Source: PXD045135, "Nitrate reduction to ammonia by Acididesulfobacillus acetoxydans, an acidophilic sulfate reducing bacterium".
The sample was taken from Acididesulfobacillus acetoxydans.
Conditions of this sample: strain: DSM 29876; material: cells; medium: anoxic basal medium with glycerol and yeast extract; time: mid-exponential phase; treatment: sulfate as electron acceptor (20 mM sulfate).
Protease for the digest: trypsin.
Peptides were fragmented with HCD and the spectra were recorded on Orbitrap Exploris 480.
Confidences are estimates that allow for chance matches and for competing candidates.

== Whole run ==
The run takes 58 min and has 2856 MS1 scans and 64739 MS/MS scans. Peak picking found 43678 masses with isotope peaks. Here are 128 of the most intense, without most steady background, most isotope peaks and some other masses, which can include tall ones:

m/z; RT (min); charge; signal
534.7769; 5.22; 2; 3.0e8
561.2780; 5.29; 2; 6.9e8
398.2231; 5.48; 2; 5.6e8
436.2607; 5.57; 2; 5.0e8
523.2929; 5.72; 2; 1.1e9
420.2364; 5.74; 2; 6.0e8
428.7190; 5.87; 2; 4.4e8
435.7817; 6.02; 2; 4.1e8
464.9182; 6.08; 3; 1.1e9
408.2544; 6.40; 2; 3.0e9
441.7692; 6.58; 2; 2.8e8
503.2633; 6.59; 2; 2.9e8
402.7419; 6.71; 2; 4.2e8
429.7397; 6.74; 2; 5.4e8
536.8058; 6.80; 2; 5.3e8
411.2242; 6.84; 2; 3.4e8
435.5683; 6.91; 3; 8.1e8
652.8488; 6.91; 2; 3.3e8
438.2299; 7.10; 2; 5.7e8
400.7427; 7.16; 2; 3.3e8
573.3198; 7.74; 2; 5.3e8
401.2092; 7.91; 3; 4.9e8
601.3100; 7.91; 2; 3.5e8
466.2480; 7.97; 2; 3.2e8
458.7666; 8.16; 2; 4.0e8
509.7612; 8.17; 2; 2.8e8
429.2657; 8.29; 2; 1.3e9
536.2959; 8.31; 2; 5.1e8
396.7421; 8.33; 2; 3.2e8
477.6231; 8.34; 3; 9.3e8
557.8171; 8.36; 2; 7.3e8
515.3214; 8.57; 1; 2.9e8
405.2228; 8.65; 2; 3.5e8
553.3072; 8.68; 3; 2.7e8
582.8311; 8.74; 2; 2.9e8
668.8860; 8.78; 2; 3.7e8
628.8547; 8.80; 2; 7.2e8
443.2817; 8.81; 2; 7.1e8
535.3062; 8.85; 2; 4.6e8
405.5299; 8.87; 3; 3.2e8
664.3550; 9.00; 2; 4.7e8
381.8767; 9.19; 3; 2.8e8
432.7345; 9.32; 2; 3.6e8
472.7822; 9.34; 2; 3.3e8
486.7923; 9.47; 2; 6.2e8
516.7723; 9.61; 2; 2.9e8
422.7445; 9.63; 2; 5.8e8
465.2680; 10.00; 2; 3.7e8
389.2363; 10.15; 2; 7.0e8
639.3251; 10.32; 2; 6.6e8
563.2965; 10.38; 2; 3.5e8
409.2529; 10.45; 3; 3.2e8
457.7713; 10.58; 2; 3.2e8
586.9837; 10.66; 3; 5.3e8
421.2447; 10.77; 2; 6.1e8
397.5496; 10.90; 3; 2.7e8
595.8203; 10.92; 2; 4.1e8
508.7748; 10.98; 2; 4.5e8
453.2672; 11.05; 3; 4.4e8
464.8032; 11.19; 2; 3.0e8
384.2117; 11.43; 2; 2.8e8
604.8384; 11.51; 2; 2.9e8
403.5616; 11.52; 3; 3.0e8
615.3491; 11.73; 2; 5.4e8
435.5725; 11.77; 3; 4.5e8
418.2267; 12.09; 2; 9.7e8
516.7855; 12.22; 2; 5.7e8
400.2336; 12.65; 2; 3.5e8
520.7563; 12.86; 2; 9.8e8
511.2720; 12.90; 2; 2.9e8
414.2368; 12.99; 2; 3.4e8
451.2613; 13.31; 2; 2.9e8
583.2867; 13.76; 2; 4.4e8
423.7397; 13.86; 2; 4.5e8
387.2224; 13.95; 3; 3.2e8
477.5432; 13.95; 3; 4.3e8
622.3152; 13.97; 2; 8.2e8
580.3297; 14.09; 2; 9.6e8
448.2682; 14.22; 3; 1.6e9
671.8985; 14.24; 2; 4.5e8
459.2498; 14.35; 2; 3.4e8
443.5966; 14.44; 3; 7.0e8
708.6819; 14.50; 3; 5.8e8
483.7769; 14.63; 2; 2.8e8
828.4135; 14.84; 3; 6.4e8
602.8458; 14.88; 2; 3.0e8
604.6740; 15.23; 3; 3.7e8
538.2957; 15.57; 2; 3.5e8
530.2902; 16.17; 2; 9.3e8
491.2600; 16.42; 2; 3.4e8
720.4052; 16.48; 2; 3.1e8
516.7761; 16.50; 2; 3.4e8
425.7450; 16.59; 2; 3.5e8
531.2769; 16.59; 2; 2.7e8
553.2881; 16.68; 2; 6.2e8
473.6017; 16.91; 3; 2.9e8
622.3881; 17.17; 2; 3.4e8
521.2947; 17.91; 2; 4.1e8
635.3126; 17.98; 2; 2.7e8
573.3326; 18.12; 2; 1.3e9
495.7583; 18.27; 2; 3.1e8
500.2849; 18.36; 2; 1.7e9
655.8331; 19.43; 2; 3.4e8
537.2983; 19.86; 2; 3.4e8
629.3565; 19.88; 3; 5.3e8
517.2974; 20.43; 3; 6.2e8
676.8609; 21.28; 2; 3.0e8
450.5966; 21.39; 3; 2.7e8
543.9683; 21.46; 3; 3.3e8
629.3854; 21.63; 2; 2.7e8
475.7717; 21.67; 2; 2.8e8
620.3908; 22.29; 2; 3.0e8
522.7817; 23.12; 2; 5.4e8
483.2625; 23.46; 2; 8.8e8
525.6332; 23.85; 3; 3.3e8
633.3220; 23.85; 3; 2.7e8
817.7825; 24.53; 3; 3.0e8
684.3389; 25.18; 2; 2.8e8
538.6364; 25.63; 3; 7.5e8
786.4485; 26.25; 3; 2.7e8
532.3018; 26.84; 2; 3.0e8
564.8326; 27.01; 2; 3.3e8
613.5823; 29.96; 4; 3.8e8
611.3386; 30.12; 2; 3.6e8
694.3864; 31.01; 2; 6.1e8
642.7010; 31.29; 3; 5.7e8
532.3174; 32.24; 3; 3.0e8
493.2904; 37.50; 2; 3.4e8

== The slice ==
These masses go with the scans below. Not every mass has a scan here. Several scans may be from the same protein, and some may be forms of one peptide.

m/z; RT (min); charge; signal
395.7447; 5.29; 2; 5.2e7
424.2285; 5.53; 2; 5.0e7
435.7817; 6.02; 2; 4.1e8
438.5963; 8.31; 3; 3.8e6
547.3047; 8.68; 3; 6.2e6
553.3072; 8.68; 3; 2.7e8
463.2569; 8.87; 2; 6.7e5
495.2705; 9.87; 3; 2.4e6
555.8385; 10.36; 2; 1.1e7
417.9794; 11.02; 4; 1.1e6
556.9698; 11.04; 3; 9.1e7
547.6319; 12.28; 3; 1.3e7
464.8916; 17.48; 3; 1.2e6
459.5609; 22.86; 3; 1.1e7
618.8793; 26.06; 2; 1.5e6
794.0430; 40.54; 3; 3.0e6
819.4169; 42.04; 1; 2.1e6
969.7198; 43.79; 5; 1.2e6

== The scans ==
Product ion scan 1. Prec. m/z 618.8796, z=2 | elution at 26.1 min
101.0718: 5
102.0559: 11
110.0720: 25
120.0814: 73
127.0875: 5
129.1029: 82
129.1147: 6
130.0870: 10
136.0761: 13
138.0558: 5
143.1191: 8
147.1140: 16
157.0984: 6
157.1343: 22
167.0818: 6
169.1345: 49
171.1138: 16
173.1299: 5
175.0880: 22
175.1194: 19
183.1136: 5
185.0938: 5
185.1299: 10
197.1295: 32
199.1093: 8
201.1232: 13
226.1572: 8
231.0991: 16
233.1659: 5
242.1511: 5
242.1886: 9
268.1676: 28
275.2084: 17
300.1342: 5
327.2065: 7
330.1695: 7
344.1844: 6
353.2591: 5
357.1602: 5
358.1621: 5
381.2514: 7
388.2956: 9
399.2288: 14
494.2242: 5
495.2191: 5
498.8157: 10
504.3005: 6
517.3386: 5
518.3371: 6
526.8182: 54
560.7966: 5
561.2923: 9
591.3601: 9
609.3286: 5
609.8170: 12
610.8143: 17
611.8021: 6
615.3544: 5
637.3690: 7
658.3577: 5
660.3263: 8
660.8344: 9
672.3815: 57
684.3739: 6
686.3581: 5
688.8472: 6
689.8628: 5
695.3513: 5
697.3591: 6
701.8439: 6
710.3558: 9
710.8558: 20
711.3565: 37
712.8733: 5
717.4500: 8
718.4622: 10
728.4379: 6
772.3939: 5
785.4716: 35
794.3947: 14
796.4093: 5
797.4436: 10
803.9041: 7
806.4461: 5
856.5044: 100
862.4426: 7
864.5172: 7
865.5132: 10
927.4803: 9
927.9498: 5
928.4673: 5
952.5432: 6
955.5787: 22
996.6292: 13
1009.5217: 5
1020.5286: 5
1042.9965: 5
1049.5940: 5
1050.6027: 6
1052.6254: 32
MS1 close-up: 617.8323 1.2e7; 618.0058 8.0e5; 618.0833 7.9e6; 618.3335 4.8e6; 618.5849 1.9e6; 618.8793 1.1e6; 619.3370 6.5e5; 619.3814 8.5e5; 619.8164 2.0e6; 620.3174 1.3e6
Fragment matches: 175.1194 -> y1 | 615.3544 -> y5 | 672.3815 -> y6 | 785.4716 -> y7 | 856.5044 -> y8 | 955.5787 -> y9 | 1052.6254 -> y10 | 526.8182 -> y10²⁺ | 185.1299 -> b2 | 381.2514 -> b4 | 157.1343 -> a2 | 353.2591 -> a4 | 242.1511 -> int. ALG | 268.1676 -> int. PVA | 327.2065 -> int. NVL | 129.1147 -> imm. R
Peptide matches:
1. AIPVALGNNVLR [99%]

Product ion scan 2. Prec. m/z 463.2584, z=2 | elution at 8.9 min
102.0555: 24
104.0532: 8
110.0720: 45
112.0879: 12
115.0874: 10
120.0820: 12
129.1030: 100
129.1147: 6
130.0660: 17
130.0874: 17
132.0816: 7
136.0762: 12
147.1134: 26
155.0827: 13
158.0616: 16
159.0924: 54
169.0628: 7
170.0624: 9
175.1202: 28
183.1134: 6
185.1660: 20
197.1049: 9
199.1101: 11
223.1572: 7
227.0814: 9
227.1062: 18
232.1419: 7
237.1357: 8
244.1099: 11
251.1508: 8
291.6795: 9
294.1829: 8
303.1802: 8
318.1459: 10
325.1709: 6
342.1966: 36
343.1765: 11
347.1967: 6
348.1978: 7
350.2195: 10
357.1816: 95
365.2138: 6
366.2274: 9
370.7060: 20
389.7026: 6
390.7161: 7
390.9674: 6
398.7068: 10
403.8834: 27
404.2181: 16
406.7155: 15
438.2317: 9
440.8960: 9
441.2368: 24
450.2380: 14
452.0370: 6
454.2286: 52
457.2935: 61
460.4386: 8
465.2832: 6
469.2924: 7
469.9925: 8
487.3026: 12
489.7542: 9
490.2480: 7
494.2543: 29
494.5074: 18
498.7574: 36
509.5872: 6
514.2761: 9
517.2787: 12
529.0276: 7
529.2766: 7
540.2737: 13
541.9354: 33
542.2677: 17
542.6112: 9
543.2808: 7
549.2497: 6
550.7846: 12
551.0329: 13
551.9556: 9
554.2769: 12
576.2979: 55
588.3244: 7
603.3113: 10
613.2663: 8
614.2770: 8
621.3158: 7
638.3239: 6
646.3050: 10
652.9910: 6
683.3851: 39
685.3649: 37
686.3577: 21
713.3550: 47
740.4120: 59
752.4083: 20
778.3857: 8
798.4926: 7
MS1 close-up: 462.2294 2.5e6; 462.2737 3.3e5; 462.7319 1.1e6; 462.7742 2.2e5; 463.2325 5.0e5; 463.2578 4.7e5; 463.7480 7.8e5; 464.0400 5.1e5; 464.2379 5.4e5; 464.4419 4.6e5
Fragment matches: none made
Peptide matches: not identified

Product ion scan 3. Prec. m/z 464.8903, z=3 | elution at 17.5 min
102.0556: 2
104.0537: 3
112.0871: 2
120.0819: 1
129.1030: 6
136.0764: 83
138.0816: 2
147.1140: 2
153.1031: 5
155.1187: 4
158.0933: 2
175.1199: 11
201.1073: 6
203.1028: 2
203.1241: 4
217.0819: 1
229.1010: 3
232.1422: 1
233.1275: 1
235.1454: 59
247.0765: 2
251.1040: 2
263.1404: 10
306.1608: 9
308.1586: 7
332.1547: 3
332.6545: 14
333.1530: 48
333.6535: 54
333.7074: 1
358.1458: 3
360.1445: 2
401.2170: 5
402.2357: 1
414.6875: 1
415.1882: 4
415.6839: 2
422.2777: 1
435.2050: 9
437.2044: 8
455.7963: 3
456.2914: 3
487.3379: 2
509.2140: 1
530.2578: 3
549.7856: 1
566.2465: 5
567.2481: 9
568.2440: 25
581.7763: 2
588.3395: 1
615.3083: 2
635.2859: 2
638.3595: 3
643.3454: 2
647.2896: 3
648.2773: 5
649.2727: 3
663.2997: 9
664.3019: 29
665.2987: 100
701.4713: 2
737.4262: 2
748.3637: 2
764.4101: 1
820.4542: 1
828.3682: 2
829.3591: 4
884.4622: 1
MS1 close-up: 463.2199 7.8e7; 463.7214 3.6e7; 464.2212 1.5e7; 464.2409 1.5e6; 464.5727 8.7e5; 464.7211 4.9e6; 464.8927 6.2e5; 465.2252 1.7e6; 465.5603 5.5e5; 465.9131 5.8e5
Fragment matches: 147.1140 -> y1 | 422.2777 -> y3 | 638.3595 -> y5 | 737.4262 -> y6 | 884.4622 -> y7 | 581.7763 -> y9²⁺ | 647.2896 -> y10²⁺ | 509.2140 -> b4 | 129.1030 -> y1-H2O | 549.7856 -> y9-CH4SO²⁺ | 203.1241 -> a2 | 102.0556 -> imm. E | 104.0537 -> imm. M | 120.0819 -> imm. F | 136.0764 -> imm. Y
Peptide matches:
1. VMDYM[Oxidation]VSEFKK [99%]
Likely co-fragmented peptide: KNGDYGLLEPER (3+), giving 175.1199 -> y1 | 401.2170 -> y3 | 530.2578 -> y4 | 635.2859 -> b6 | 643.3454 -> y5 | 748.3637 -> b7

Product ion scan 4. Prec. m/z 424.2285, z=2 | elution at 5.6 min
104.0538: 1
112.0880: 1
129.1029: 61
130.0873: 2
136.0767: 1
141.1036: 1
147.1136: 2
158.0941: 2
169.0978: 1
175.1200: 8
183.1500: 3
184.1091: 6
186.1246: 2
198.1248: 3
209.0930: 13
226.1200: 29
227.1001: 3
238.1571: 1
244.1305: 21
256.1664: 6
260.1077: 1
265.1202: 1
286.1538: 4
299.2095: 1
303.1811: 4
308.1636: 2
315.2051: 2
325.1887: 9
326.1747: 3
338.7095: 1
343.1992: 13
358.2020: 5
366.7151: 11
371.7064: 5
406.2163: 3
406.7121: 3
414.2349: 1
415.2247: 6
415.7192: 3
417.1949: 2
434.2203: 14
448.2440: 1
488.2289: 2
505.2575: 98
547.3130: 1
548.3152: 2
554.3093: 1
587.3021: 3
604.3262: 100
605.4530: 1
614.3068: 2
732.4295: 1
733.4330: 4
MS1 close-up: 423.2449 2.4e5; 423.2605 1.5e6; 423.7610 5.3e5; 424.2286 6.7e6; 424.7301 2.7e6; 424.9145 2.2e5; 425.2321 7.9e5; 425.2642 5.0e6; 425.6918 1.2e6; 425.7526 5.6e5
Fragment matches: 175.1200 -> y1 | 303.1811 -> y2 | 434.2203 -> y3 | 505.2575 -> y4 | 604.3262 -> y5 | 732.4295 -> y6 | 366.7151 -> y6²⁺ | 244.1305 -> b2 | 343.1992 -> b3 | 414.2349 -> b4 | 158.0941 -> y1-NH3 | 286.1538 -> y2-NH3 | 417.1949 -> y3-NH3 | 488.2289 -> y4-NH3 | 587.3021 -> y5-NH3 | 358.2020 -> y6-NH3²⁺ | 226.1200 -> b2-H2O | 325.1887 -> b3-H2O | 326.1747 -> b3-NH3 | 315.2051 -> a3 | 415.2247 -> precursor-H2O²⁺ | 415.7192 -> precursor-NH3²⁺ | 260.1077 -> int. MQ | 299.2095 -> int. KVA | 104.0538 -> imm. M | 112.0880 -> imm. R-NH3
Peptide matches:
1. DKVAMQR [99%]

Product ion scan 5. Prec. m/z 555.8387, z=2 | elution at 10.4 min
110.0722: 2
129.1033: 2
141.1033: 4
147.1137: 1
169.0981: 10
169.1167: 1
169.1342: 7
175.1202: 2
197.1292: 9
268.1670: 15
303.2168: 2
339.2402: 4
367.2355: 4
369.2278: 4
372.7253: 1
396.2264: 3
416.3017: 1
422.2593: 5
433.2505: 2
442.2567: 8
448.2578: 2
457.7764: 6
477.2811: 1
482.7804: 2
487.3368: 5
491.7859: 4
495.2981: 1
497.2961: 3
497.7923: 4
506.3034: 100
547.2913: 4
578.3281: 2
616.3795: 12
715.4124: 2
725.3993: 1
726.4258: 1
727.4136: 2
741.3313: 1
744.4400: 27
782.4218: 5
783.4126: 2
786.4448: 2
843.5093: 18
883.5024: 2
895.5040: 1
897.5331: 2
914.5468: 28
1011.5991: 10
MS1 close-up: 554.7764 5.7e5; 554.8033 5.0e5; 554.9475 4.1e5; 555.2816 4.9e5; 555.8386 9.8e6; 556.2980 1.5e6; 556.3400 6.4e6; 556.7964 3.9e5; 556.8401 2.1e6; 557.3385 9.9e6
Fragment matches: 147.1137 -> y1 | 303.2168 -> y2 | 416.3017 -> y3 | 487.3368 -> y4 | 616.3795 -> y5 | 744.4400 -> y6 | 372.7253 -> y6²⁺ | 843.5093 -> y7 | 422.2593 -> y7²⁺ | 914.5468 -> y8 | 457.7764 -> y8²⁺ | 1011.5991 -> y9 | 506.3034 -> y9²⁺ | 197.1292 -> b2 | 268.1670 -> b3 | 367.2355 -> b4 | 495.2981 -> b5 | 482.7804 -> b9²⁺ | 129.1033 -> y1-H2O | 726.4258 -> y6-H2O | 727.4136 -> y6-NH3 | 497.2961 -> y9-H2O²⁺ | 497.7923 -> y9-NH3²⁺ | 477.2811 -> b5-H2O | 169.1342 -> a2 | 339.2402 -> a4 | 141.1033 -> int. PA-CO | 169.0981 -> int. PA | 396.2264 -> int. PAVQ
Peptide matches:
1. VPAVQEAIRK [99%]
Likely co-fragmented peptide: ESLGFTSSKR (2+), giving 175.1202 -> y1 | 578.3281 -> y5 | 725.3993 -> y6 | 782.4218 -> y7 | 895.5040 -> y8

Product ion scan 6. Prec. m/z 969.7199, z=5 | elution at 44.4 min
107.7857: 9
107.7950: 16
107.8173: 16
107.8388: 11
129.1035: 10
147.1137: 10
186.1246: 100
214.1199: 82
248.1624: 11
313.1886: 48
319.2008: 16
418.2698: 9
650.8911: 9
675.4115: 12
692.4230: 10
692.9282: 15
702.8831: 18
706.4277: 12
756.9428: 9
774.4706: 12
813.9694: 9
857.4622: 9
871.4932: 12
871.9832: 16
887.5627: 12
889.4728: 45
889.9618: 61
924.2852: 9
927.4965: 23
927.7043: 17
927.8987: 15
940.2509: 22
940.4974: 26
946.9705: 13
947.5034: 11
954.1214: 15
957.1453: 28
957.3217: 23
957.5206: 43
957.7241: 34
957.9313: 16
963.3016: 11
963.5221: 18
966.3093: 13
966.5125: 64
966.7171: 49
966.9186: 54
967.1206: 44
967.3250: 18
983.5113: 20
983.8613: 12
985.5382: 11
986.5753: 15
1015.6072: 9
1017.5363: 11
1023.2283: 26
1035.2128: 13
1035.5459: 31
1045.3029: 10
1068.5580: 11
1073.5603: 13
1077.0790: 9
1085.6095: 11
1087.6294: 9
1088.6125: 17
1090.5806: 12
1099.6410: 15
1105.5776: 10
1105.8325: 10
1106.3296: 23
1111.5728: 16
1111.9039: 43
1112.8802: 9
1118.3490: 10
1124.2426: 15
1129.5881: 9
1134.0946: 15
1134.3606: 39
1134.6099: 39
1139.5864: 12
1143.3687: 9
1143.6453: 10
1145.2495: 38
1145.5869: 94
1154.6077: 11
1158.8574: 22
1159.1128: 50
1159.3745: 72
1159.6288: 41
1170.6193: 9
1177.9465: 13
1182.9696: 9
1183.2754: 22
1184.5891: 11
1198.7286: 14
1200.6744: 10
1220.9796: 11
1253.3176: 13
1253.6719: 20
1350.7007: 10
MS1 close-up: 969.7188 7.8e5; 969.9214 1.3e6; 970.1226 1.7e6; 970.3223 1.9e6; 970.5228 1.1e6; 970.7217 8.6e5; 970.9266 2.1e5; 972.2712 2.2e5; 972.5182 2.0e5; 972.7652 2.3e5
Fragment matches: none made
Peptide matches: unidentified

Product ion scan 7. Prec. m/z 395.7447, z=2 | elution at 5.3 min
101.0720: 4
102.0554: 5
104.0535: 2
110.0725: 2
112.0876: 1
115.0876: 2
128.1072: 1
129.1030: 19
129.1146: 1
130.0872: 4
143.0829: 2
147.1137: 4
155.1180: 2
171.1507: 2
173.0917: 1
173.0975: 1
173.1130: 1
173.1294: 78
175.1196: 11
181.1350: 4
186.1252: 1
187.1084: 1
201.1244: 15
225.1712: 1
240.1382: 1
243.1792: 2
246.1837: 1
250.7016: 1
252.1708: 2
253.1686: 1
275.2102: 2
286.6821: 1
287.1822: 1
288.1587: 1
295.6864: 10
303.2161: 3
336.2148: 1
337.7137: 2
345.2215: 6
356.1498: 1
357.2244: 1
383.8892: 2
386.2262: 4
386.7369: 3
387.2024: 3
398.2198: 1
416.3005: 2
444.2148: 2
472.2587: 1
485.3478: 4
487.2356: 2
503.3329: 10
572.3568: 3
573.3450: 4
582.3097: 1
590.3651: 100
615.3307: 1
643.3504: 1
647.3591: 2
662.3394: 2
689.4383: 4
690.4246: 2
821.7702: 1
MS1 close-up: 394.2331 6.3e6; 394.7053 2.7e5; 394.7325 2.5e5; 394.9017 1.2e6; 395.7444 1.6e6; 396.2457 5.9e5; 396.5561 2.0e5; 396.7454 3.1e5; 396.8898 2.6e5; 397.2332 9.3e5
Fragment matches: 175.1196 -> y1 | 303.2161 -> y2 | 416.3005 -> y3 | 503.3329 -> y4 | 252.1708 -> y4²⁺ | 590.3651 -> y5 | 295.6864 -> y5²⁺ | 689.4383 -> y6 | 345.2215 -> y6²⁺ | 201.1244 -> b2 | 288.1587 -> b3 | 572.3568 -> y5-H2O | 286.6821 -> y5-H2O²⁺ | 336.2148 -> y6-H2O²⁺ | 173.1294 -> a2 | 386.7369 -> precursor-H2O²⁺ | 187.1084 -> int. VS | 112.0876 -> imm. R-NH3 | 129.1146 -> imm. R
Peptide matches:
1. TVSSIKR [99%]

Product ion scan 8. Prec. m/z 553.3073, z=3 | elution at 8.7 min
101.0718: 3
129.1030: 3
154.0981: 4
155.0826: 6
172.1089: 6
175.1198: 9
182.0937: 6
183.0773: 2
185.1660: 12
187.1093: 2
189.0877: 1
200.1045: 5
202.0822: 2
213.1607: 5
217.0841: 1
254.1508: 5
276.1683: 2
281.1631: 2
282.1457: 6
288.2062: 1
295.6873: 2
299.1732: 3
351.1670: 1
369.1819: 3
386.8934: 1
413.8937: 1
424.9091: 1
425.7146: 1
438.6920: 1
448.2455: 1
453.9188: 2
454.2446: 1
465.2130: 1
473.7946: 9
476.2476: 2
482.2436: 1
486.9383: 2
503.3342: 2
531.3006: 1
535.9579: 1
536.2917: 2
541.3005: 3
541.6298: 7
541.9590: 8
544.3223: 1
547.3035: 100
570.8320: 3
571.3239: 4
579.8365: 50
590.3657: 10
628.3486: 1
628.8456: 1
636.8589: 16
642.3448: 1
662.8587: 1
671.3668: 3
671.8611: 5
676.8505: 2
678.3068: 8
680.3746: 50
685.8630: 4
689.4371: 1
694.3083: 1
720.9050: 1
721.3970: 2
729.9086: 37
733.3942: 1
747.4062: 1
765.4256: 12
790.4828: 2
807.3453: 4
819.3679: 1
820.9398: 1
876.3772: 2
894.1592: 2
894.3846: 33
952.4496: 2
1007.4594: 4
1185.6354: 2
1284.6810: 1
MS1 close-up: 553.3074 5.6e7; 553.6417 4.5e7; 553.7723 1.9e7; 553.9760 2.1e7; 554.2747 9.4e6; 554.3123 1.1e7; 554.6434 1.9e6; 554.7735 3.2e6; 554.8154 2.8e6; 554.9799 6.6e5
Against scan 7, the neutral mass is about 867.43 Da heavier. The peaks in common include that scan's y1, y4, y5, y5²⁺ and y6.
Fragment matches: 175.1198 -> y1 | 503.3342 -> y4 | 590.3657 -> y5 | 295.6873 -> y5²⁺ | 689.4371 -> y6 | 790.4828 -> y7 | 473.7946 -> y8²⁺ | 579.8365 -> y10²⁺ | 636.8589 -> y11²⁺ | 680.3746 -> y12²⁺ | 453.9188 -> y12³⁺ | 729.9086 -> y13²⁺ | 486.9383 -> y13³⁺ | 765.4256 -> y14²⁺ | 200.1045 -> b2 | 299.1732 -> b3 | 570.8320 -> y10-H2O²⁺ | 571.3239 -> y10-NH3²⁺ | 628.3486 -> y11-NH3²⁺ | 671.3668 -> y12-H2O²⁺ | 671.8611 -> y12-NH3²⁺ | 720.9050 -> y13-H2O²⁺ | 721.3970 -> y13-NH3²⁺ | 182.0937 -> b2-H2O | 183.0773 -> b2-NH3 | 281.1631 -> b3-H2O | 282.1457 -> b3-NH3 | 369.1819 -> b4-NH3 | 482.2436 -> b5-H2O | 425.7146 -> b8-H2O²⁺ | 952.4496 -> b9-NH3 | 733.3942 -> b14-H2O²⁺ | 101.0718 -> a1 | 172.1089 -> a2 | 547.3035 -> precursor-H2O³⁺ | 187.1093 -> int. VS | 202.0822 -> int. SN | 628.8456 -> y11-NH3²⁺ iso1
Peptide matches:
1. QAVSNPDRTVSSIKR [99%]

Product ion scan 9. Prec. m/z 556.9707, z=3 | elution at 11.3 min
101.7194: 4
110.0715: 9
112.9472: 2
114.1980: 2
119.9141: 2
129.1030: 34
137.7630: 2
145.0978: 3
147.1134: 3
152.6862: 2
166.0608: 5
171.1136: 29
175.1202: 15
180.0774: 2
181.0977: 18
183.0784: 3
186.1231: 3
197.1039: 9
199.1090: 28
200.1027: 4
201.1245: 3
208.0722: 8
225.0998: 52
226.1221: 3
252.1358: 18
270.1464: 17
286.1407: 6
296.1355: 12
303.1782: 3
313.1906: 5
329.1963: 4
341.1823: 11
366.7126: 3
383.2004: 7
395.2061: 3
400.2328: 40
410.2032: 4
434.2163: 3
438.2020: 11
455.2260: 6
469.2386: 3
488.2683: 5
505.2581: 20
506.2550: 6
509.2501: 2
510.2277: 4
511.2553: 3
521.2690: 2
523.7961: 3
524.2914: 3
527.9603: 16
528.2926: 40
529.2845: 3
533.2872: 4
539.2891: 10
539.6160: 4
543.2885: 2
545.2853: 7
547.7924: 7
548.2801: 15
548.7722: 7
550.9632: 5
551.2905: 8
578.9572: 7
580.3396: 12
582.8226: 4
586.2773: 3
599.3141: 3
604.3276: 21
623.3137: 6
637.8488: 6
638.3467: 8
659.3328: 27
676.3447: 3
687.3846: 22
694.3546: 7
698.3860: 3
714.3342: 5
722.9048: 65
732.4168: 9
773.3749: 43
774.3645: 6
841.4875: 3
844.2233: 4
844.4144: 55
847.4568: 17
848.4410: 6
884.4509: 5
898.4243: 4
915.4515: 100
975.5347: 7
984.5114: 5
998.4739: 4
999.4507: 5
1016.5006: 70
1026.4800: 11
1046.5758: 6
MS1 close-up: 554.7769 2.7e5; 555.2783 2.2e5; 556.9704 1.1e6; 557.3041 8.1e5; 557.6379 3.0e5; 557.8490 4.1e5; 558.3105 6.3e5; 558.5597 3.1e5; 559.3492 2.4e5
Relative to scan 4, the neutral mass is about 821.45 Da heavier. Recurring here: scan 4's y1, y2, y3, y4, y5, y6 and y6²⁺.
Fragment matches: 175.1202 -> y1 | 303.1782 -> y2 | 434.2163 -> y3 | 505.2581 -> y4 | 604.3276 -> y5 | 732.4168 -> y6 | 366.7126 -> y6²⁺ | 847.4568 -> y7 | 975.5347 -> y8 | 488.2683 -> y8²⁺ | 1046.5758 -> y9 | 523.7961 -> y9²⁺ | 580.3396 -> y10²⁺ | 637.8488 -> y11²⁺ | 687.3846 -> y12²⁺ | 722.9048 -> y13²⁺ | 527.9603 -> y14³⁺ | 225.0998 -> b2 | 296.1355 -> b3 | 395.2061 -> b4 | 510.2277 -> b5 | 623.3137 -> b6 | 694.3546 -> b7 | 469.2386 -> b9²⁺ | 533.2872 -> b10²⁺ | 582.8226 -> b11²⁺ | 676.3447 -> b7-H2O | 524.2914 -> b10-H2O²⁺ | 197.1039 -> a2 | 550.9632 -> precursor-H2O³⁺ | 551.2905 -> precursor-NH3³⁺ | 286.1407 -> int. AVD | 110.0715 -> imm. H | 638.3467 -> y11²⁺ iso1
Peptide matches:
1. SHAVDLAKDKVAMQR [99%]

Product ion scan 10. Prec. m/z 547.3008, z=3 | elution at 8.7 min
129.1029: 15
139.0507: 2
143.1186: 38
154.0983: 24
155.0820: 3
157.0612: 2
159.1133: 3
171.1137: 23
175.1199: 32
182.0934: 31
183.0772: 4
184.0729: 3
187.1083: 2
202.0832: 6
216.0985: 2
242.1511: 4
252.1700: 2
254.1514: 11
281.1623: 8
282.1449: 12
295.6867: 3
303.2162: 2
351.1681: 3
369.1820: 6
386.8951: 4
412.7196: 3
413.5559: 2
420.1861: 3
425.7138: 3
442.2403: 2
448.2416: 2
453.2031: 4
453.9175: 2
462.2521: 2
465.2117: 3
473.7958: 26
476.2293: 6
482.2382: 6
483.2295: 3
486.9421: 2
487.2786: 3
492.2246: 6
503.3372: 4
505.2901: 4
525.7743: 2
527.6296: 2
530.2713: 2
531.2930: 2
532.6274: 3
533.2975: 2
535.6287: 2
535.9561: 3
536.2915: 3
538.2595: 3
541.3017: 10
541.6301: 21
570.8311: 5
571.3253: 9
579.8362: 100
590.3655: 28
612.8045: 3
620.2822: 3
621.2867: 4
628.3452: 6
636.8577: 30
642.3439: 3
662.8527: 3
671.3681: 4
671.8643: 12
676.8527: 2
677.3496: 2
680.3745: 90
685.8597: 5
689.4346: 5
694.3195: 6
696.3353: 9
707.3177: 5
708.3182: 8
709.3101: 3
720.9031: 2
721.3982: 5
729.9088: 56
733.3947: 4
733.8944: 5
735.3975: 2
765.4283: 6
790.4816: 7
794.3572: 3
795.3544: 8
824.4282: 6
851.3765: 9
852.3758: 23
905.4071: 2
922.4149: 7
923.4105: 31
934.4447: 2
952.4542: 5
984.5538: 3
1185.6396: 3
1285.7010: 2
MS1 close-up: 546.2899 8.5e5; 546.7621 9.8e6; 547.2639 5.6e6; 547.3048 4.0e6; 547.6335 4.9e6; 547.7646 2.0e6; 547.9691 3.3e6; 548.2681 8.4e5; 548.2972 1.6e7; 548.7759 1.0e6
Fragment matches: none made
Peptide matches: no peptide assigned

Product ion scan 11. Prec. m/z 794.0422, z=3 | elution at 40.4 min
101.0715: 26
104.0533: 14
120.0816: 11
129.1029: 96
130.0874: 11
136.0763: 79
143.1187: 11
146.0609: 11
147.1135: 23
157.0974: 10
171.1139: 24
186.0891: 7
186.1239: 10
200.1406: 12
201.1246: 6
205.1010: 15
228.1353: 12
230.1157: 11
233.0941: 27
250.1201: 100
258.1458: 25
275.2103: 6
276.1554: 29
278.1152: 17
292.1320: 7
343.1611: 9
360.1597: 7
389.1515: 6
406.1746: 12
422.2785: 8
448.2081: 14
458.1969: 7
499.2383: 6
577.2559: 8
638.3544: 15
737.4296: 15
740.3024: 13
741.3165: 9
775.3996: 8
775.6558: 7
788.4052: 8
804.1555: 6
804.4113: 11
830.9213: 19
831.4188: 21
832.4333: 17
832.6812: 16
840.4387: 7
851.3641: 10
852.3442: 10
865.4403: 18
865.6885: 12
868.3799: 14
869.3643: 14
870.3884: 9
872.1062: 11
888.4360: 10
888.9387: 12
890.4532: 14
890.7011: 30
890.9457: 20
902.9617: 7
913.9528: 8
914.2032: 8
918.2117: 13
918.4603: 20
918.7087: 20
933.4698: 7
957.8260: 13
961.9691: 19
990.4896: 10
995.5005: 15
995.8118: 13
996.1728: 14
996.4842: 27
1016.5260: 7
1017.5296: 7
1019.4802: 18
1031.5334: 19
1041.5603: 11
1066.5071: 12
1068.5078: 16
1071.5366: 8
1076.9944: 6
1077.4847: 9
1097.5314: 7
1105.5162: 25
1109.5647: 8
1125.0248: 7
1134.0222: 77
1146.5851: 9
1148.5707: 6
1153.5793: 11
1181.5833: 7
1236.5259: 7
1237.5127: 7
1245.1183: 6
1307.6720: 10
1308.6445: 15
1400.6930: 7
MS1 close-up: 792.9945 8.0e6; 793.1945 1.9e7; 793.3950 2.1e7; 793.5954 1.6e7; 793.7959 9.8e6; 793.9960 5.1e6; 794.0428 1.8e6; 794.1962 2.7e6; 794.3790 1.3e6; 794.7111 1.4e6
Against scan 3, this peptide measures about 987.46 Da heavier. The peaks in common include that scan's y1, y3, y5 and y6.
Fragment matches: 147.1135 -> y1 | 275.2103 -> y2 | 422.2785 -> y3 | 638.3544 -> y5 | 737.4296 -> y6 | 1031.5334 -> y8 | 830.9213 -> y13²⁺ | 888.4360 -> y14²⁺ | 961.9691 -> y15²⁺ | 1019.4802 -> y16²⁺ | 1076.9944 -> y17²⁺ | 1105.5162 -> y18²⁺ | 1134.0222 -> y19²⁺ | 171.1139 -> b2 | 228.1353 -> b3 | 343.1611 -> b4 | 458.1969 -> b5 | 129.1029 -> y1-H2O | 130.0874 -> y1-NH3 | 1125.0248 -> y19-H2O²⁺ | 143.1187 -> a2 | 200.1406 -> a3 | 101.0715 -> imm. Q | 104.0533 -> imm. M | 120.0816 -> imm. F | 136.0763 -> imm. Y | 831.4188 -> y13²⁺ iso1 | 888.9387 -> y14²⁺ iso1
Peptide matches:
1. LGGDDFDQRVMDYMVSEFKK [99%]
Likely co-fragmented peptide: NYQTMLDLNAGKGPVYMRTEEAIANLAKQYEGDEK (5+), giving 276.1554 -> y2 | 278.1152 -> b2 | 406.1746 -> b3 | 448.2081 -> y4 | 577.2559 -> y5 | 868.3799 -> y7

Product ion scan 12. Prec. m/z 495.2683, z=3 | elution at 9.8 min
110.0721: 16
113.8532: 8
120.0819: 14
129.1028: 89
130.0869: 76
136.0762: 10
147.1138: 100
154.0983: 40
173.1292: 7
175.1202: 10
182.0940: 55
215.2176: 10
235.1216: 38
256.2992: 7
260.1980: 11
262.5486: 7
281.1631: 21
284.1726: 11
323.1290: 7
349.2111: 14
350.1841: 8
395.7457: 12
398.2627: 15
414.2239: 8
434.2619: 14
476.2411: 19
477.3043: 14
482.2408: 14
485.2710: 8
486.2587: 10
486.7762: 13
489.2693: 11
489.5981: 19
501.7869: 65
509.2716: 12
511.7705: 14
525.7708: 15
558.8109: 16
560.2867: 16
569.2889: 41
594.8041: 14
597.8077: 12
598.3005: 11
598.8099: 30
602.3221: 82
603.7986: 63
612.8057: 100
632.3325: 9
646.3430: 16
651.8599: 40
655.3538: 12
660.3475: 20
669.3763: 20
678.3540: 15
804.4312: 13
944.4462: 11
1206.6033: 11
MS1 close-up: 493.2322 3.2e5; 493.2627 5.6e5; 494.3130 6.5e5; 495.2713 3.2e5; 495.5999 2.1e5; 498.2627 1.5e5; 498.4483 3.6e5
Fragment matches: none made
Peptide matches: no confident match

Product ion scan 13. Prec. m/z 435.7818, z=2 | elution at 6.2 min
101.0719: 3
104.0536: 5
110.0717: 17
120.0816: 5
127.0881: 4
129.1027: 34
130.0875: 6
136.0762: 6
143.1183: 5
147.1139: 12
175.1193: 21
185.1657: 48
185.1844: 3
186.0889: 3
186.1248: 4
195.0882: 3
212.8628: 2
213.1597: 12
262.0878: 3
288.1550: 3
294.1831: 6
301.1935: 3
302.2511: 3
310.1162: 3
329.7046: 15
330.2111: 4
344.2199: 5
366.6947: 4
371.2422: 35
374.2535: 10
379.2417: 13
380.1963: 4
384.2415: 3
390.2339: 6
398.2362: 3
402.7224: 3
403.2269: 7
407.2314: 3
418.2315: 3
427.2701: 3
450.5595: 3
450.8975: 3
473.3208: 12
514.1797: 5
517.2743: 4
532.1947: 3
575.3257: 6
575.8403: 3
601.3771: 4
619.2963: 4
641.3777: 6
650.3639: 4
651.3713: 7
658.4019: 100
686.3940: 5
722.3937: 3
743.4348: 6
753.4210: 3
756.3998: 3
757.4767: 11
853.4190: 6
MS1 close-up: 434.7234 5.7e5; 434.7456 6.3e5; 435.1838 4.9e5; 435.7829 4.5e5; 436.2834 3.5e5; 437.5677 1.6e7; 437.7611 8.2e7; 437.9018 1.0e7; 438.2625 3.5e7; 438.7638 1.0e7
Fragment matches: 175.1193 -> y1 | 374.2535 -> y3 | 473.3208 -> y4 | 601.3771 -> y5 | 301.1935 -> y5²⁺ | 658.4019 -> y6 | 329.7046 -> y6²⁺ | 757.4767 -> y7 | 379.2417 -> y7²⁺ | 213.1597 -> b2 | 398.2362 -> b4 | 641.3777 -> y6-NH3 | 185.1657 -> a2 | 427.2701 -> precursor-NH3²⁺ | 186.0889 -> int. GQ | 101.0719 -> imm. Q
Peptide matches:
1. LVGQVAKR [99%]

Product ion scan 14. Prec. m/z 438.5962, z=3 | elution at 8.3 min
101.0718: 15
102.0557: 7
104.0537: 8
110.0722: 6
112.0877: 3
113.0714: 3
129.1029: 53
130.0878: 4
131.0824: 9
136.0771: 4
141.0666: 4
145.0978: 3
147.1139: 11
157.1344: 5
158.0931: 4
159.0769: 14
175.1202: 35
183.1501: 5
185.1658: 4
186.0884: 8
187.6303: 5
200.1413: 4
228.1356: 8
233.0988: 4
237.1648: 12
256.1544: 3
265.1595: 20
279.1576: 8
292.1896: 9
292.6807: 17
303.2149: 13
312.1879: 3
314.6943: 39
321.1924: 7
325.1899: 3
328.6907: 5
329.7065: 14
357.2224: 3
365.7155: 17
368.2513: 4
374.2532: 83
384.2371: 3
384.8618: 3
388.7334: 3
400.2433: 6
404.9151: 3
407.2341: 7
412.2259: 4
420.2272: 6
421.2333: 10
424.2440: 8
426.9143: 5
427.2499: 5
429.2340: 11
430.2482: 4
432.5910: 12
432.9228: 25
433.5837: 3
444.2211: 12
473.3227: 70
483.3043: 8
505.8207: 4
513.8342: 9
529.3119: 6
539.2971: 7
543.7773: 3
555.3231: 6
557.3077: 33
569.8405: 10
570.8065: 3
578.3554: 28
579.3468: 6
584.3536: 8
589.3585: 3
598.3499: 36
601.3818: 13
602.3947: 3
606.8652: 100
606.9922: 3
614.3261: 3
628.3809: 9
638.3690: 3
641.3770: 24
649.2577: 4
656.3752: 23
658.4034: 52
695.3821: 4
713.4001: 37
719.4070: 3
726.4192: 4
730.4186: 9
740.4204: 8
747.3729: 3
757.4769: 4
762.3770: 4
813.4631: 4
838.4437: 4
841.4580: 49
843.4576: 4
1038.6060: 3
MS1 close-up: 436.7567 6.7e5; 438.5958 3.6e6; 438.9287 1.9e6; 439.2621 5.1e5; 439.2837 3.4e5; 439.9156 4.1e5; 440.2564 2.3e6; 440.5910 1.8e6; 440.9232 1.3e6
Against scan 13, this peptide measures about 443.22 Da heavier. Shared peaks include scan 13's y1, y3, y4, y5, y6, y6²⁺ and y7. Moved by the same mass: scan 13's b2 to 656.3752 (b6 here), b4 to 841.4580 (b8 here).
Fragment matches: 175.1202 -> y1 | 303.2149 -> y2 | 374.2532 -> y3 | 187.6303 -> y3²⁺ | 473.3227 -> y4 | 237.1648 -> y4²⁺ | 601.3818 -> y5 | 658.4034 -> y6 | 329.7065 -> y6²⁺ | 757.4769 -> y7 | 513.8342 -> y9²⁺ | 578.3554 -> y10²⁺ | 606.8652 -> y11²⁺ | 404.9151 -> y11³⁺ | 159.0769 -> b2 | 444.2211 -> b4 | 557.3077 -> b5 | 279.1576 -> b5²⁺ | 656.3752 -> b6 | 328.6907 -> b6²⁺ | 713.4001 -> b7 | 841.4580 -> b8 | 421.2333 -> b8²⁺ | 158.0931 -> y1-NH3 | 357.2224 -> y3-NH3 | 584.3536 -> y5-NH3 | 292.6807 -> y5-NH3²⁺ | 641.3770 -> y6-NH3 | 321.1924 -> y6-NH3²⁺ | 569.8405 -> y10-NH3²⁺ | 598.3499 -> y11-NH3²⁺ | 141.0666 -> b2-H2O | 539.2971 -> b5-H2O | 638.3690 -> b6-H2O | 695.3821 -> b7-H2O | 412.2259 -> b8-H2O²⁺ | 131.0824 -> a2 | 529.3119 -> a5 | 628.3809 -> a6 | 813.4631 -> a8 | 432.5910 -> precursor-H2O³⁺ | 432.9228 -> precursor-NH3³⁺ | 186.0884 -> int. GQ | 200.1413 -> int. AK | 228.1356 -> int. QV | 101.0718 -> imm. Q | 102.0557 -> imm. E | 112.0877 -> imm. R-NH3
Peptide matches:
1. TGERLVGQVAKR [99%]

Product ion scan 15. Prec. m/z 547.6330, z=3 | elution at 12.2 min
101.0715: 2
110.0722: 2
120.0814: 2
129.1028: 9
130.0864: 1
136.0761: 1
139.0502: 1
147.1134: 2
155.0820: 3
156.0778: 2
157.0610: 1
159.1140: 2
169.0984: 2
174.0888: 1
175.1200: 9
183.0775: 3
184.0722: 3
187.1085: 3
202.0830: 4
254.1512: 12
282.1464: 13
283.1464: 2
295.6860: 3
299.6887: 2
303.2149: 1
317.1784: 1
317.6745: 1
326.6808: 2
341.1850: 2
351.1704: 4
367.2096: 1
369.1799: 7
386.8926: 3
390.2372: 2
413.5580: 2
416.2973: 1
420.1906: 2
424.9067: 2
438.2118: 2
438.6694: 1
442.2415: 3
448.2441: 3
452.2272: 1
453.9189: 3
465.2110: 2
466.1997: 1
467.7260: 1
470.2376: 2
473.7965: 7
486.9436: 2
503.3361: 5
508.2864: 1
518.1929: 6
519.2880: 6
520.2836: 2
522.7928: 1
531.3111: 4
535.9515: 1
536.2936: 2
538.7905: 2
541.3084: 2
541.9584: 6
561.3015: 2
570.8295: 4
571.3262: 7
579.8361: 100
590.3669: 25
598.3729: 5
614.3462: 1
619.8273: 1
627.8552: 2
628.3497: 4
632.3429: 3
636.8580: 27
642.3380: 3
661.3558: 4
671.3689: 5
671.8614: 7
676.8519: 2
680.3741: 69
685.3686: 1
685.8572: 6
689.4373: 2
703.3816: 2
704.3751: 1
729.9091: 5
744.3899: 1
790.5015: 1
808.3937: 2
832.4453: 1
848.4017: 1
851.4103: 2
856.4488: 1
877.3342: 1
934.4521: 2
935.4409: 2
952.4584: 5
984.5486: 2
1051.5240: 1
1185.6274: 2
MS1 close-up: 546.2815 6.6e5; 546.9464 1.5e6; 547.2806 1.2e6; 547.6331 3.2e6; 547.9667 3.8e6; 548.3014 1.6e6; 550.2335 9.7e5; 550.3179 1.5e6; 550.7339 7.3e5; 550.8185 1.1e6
Relative to scan 8, the neutral mass is about 17.02 Da lighter. The peaks in common include scan 8's y6, y8²⁺, y10²⁺, y11²⁺, y12²⁺, y12³⁺, y13²⁺ and y13³⁺. Shifted by that mass: scan 8's b2 to 183.0775, b3 to 282.1464.
Fragment matches: 175.1200 -> y1 | 303.2149 -> y2 | 416.2973 -> y3 | 503.3361 -> y4 | 590.3669 -> y5 | 295.6860 -> y5²⁺ | 689.4373 -> y6 | 473.7965 -> y8²⁺ | 531.3111 -> y9²⁺ | 579.8361 -> y10²⁺ | 636.8580 -> y11²⁺ | 680.3741 -> y12²⁺ | 453.9189 -> y12³⁺ | 729.9091 -> y13²⁺ | 486.9436 -> y13³⁺ | 183.0775 -> b2 | 282.1464 -> b3 | 369.1799 -> b4 | 851.4103 -> b8 | 952.4584 -> b9 | 1051.5240 -> b10 | 522.7928 -> y9-NH3²⁺ | 570.8295 -> y10-H2O²⁺ | 571.3262 -> y10-NH3²⁺ | 627.8552 -> y11-H2O²⁺ | 628.3497 -> y11-NH3²⁺ | 671.3689 -> y12-H2O²⁺ | 671.8614 -> y12-NH3²⁺ | 351.1704 -> b4-H2O | 465.2110 -> b5-H2O | 466.1997 -> b5-NH3 | 934.4521 -> b9-H2O | 467.7260 -> b9-H2O²⁺ | 155.0820 -> a2 | 254.1512 -> a3 | 341.1850 -> a4 | 541.9584 -> precursor-NH3³⁺ | 159.1140 -> int. VS-CO | 169.0984 -> int. VS-H2O | 174.0888 -> int. SN-CO | 184.0722 -> int. SN-H2O | 187.1085 -> int. VS | 202.0830 -> int. SN | 470.2376 -> int. PDRT | 101.0715 -> imm. Q
Peptide matches:
1. [Gln->pyro-Glu]-QAVSNPDRTVSSIKR [99%]

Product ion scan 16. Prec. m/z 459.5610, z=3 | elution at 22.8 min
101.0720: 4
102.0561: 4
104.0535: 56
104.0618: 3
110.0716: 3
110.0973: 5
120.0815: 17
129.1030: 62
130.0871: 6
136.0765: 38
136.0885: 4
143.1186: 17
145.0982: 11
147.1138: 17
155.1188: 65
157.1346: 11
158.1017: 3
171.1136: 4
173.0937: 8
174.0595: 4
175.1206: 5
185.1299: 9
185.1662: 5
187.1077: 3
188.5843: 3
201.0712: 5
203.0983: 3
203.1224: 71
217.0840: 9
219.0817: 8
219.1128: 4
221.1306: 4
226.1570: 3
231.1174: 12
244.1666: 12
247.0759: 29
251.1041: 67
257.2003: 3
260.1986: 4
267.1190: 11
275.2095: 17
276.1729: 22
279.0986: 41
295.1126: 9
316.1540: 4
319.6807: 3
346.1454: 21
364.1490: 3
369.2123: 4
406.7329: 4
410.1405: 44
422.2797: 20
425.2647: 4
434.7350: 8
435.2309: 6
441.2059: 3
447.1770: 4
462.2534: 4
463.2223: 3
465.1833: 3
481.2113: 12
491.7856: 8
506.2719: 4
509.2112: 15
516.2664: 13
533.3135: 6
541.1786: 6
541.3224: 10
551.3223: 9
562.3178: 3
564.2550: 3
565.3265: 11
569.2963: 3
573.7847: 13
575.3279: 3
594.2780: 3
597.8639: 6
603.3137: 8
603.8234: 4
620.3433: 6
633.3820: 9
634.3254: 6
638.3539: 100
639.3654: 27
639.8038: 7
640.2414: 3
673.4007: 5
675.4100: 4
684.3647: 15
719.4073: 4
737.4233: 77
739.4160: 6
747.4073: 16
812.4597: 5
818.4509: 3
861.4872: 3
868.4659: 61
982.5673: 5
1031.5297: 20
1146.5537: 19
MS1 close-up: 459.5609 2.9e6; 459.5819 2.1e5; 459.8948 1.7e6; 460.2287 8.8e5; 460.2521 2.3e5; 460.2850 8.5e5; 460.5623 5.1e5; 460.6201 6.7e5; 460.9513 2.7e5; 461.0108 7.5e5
Against scan 3, this peptide measures about 15.99 Da lighter. The peaks in common include that scan's b4, y1, y3, y5 and y6. Shifted by that mass, divided by the ion's charge: that scan's y7 to 868.4659, y9²⁺ to 573.7847.
Fragment matches: 147.1138 -> y1 | 275.2095 -> y2 | 422.2797 -> y3 | 551.3223 -> y4 | 638.3539 -> y5 | 319.6807 -> y5²⁺ | 737.4233 -> y6 | 369.2123 -> y6²⁺ | 868.4659 -> y7 | 434.7350 -> y7²⁺ | 1031.5297 -> y8 | 516.2664 -> y8²⁺ | 1146.5537 -> y9 | 573.7847 -> y9²⁺ | 231.1174 -> b2 | 346.1454 -> b3 | 509.2112 -> b4 | 129.1030 -> y1-H2O | 130.0871 -> y1-NH3 | 257.2003 -> y2-H2O | 533.3135 -> y4-H2O | 620.3433 -> y5-H2O | 719.4073 -> y6-H2O | 203.1224 -> a2 | 481.2113 -> a4 | 187.1077 -> int. VS | 217.0840 -> int. SE | 219.0817 -> int. MD-CO | 247.0759 -> int. MD | 251.1041 -> int. DY-CO | 267.1190 -> int. YM-CO | 276.1729 -> int. FK | 279.0986 -> int. DY | 295.1126 -> int. YM | 316.1540 -> int. VSE | 410.1405 -> int. MDY | 463.2223 -> int. VSEF | 541.1786 -> int. MDYM | 102.0561 -> imm. E | 104.0535 -> imm. M | 120.0815 -> imm. F | 136.0765 -> imm. Y
Peptide matches:
1. VMDYMVSEFKK [99%]

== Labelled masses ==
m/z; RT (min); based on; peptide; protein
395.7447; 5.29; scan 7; TVSSIKR; dnaK
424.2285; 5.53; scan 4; DKVAMQR; dnaK
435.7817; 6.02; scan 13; LVGQVAKR; dnaK
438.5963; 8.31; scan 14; TGERLVGQVAKR; dnaK
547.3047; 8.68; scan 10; unknown; -
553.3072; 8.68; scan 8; QAVSNPDRTVSSIKR; dnaK
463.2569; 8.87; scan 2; unknown; -
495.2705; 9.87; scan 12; unknown; -
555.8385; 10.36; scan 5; VPAVQEAIRK; dnaK
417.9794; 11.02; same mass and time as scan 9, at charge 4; SHAVDLAKDKVAMQR; dnaK
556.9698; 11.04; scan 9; SHAVDLAKDKVAMQR; dnaK
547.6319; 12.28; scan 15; [Gln->pyro-Glu]-QAVSNPDRTVSSIKR; dnaK
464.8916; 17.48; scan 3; VMDYM[Oxidation]VSEFKK; dnaK
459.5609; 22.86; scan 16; VMDYMVSEFKK; dnaK
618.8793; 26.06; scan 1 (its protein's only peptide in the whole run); AIPVALGNNVLR; Type II secretion system protein E (A0A8S0VX53) (rests on one peptide)
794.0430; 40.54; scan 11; LGGDDFDQRVMDYMVSEFKK; dnaK
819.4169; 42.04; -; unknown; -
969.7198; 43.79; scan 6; unknown; -

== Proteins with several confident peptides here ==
- Scans 3, 4, 5, 7, 8, 9, 11, 13, 14, 15 and 16: 9 peptides of Chaperone protein DnaK (dnaK, A0A8S0WDN3). These scans cover residues 45-71, 198-232 and 317-326 of its 615 residues.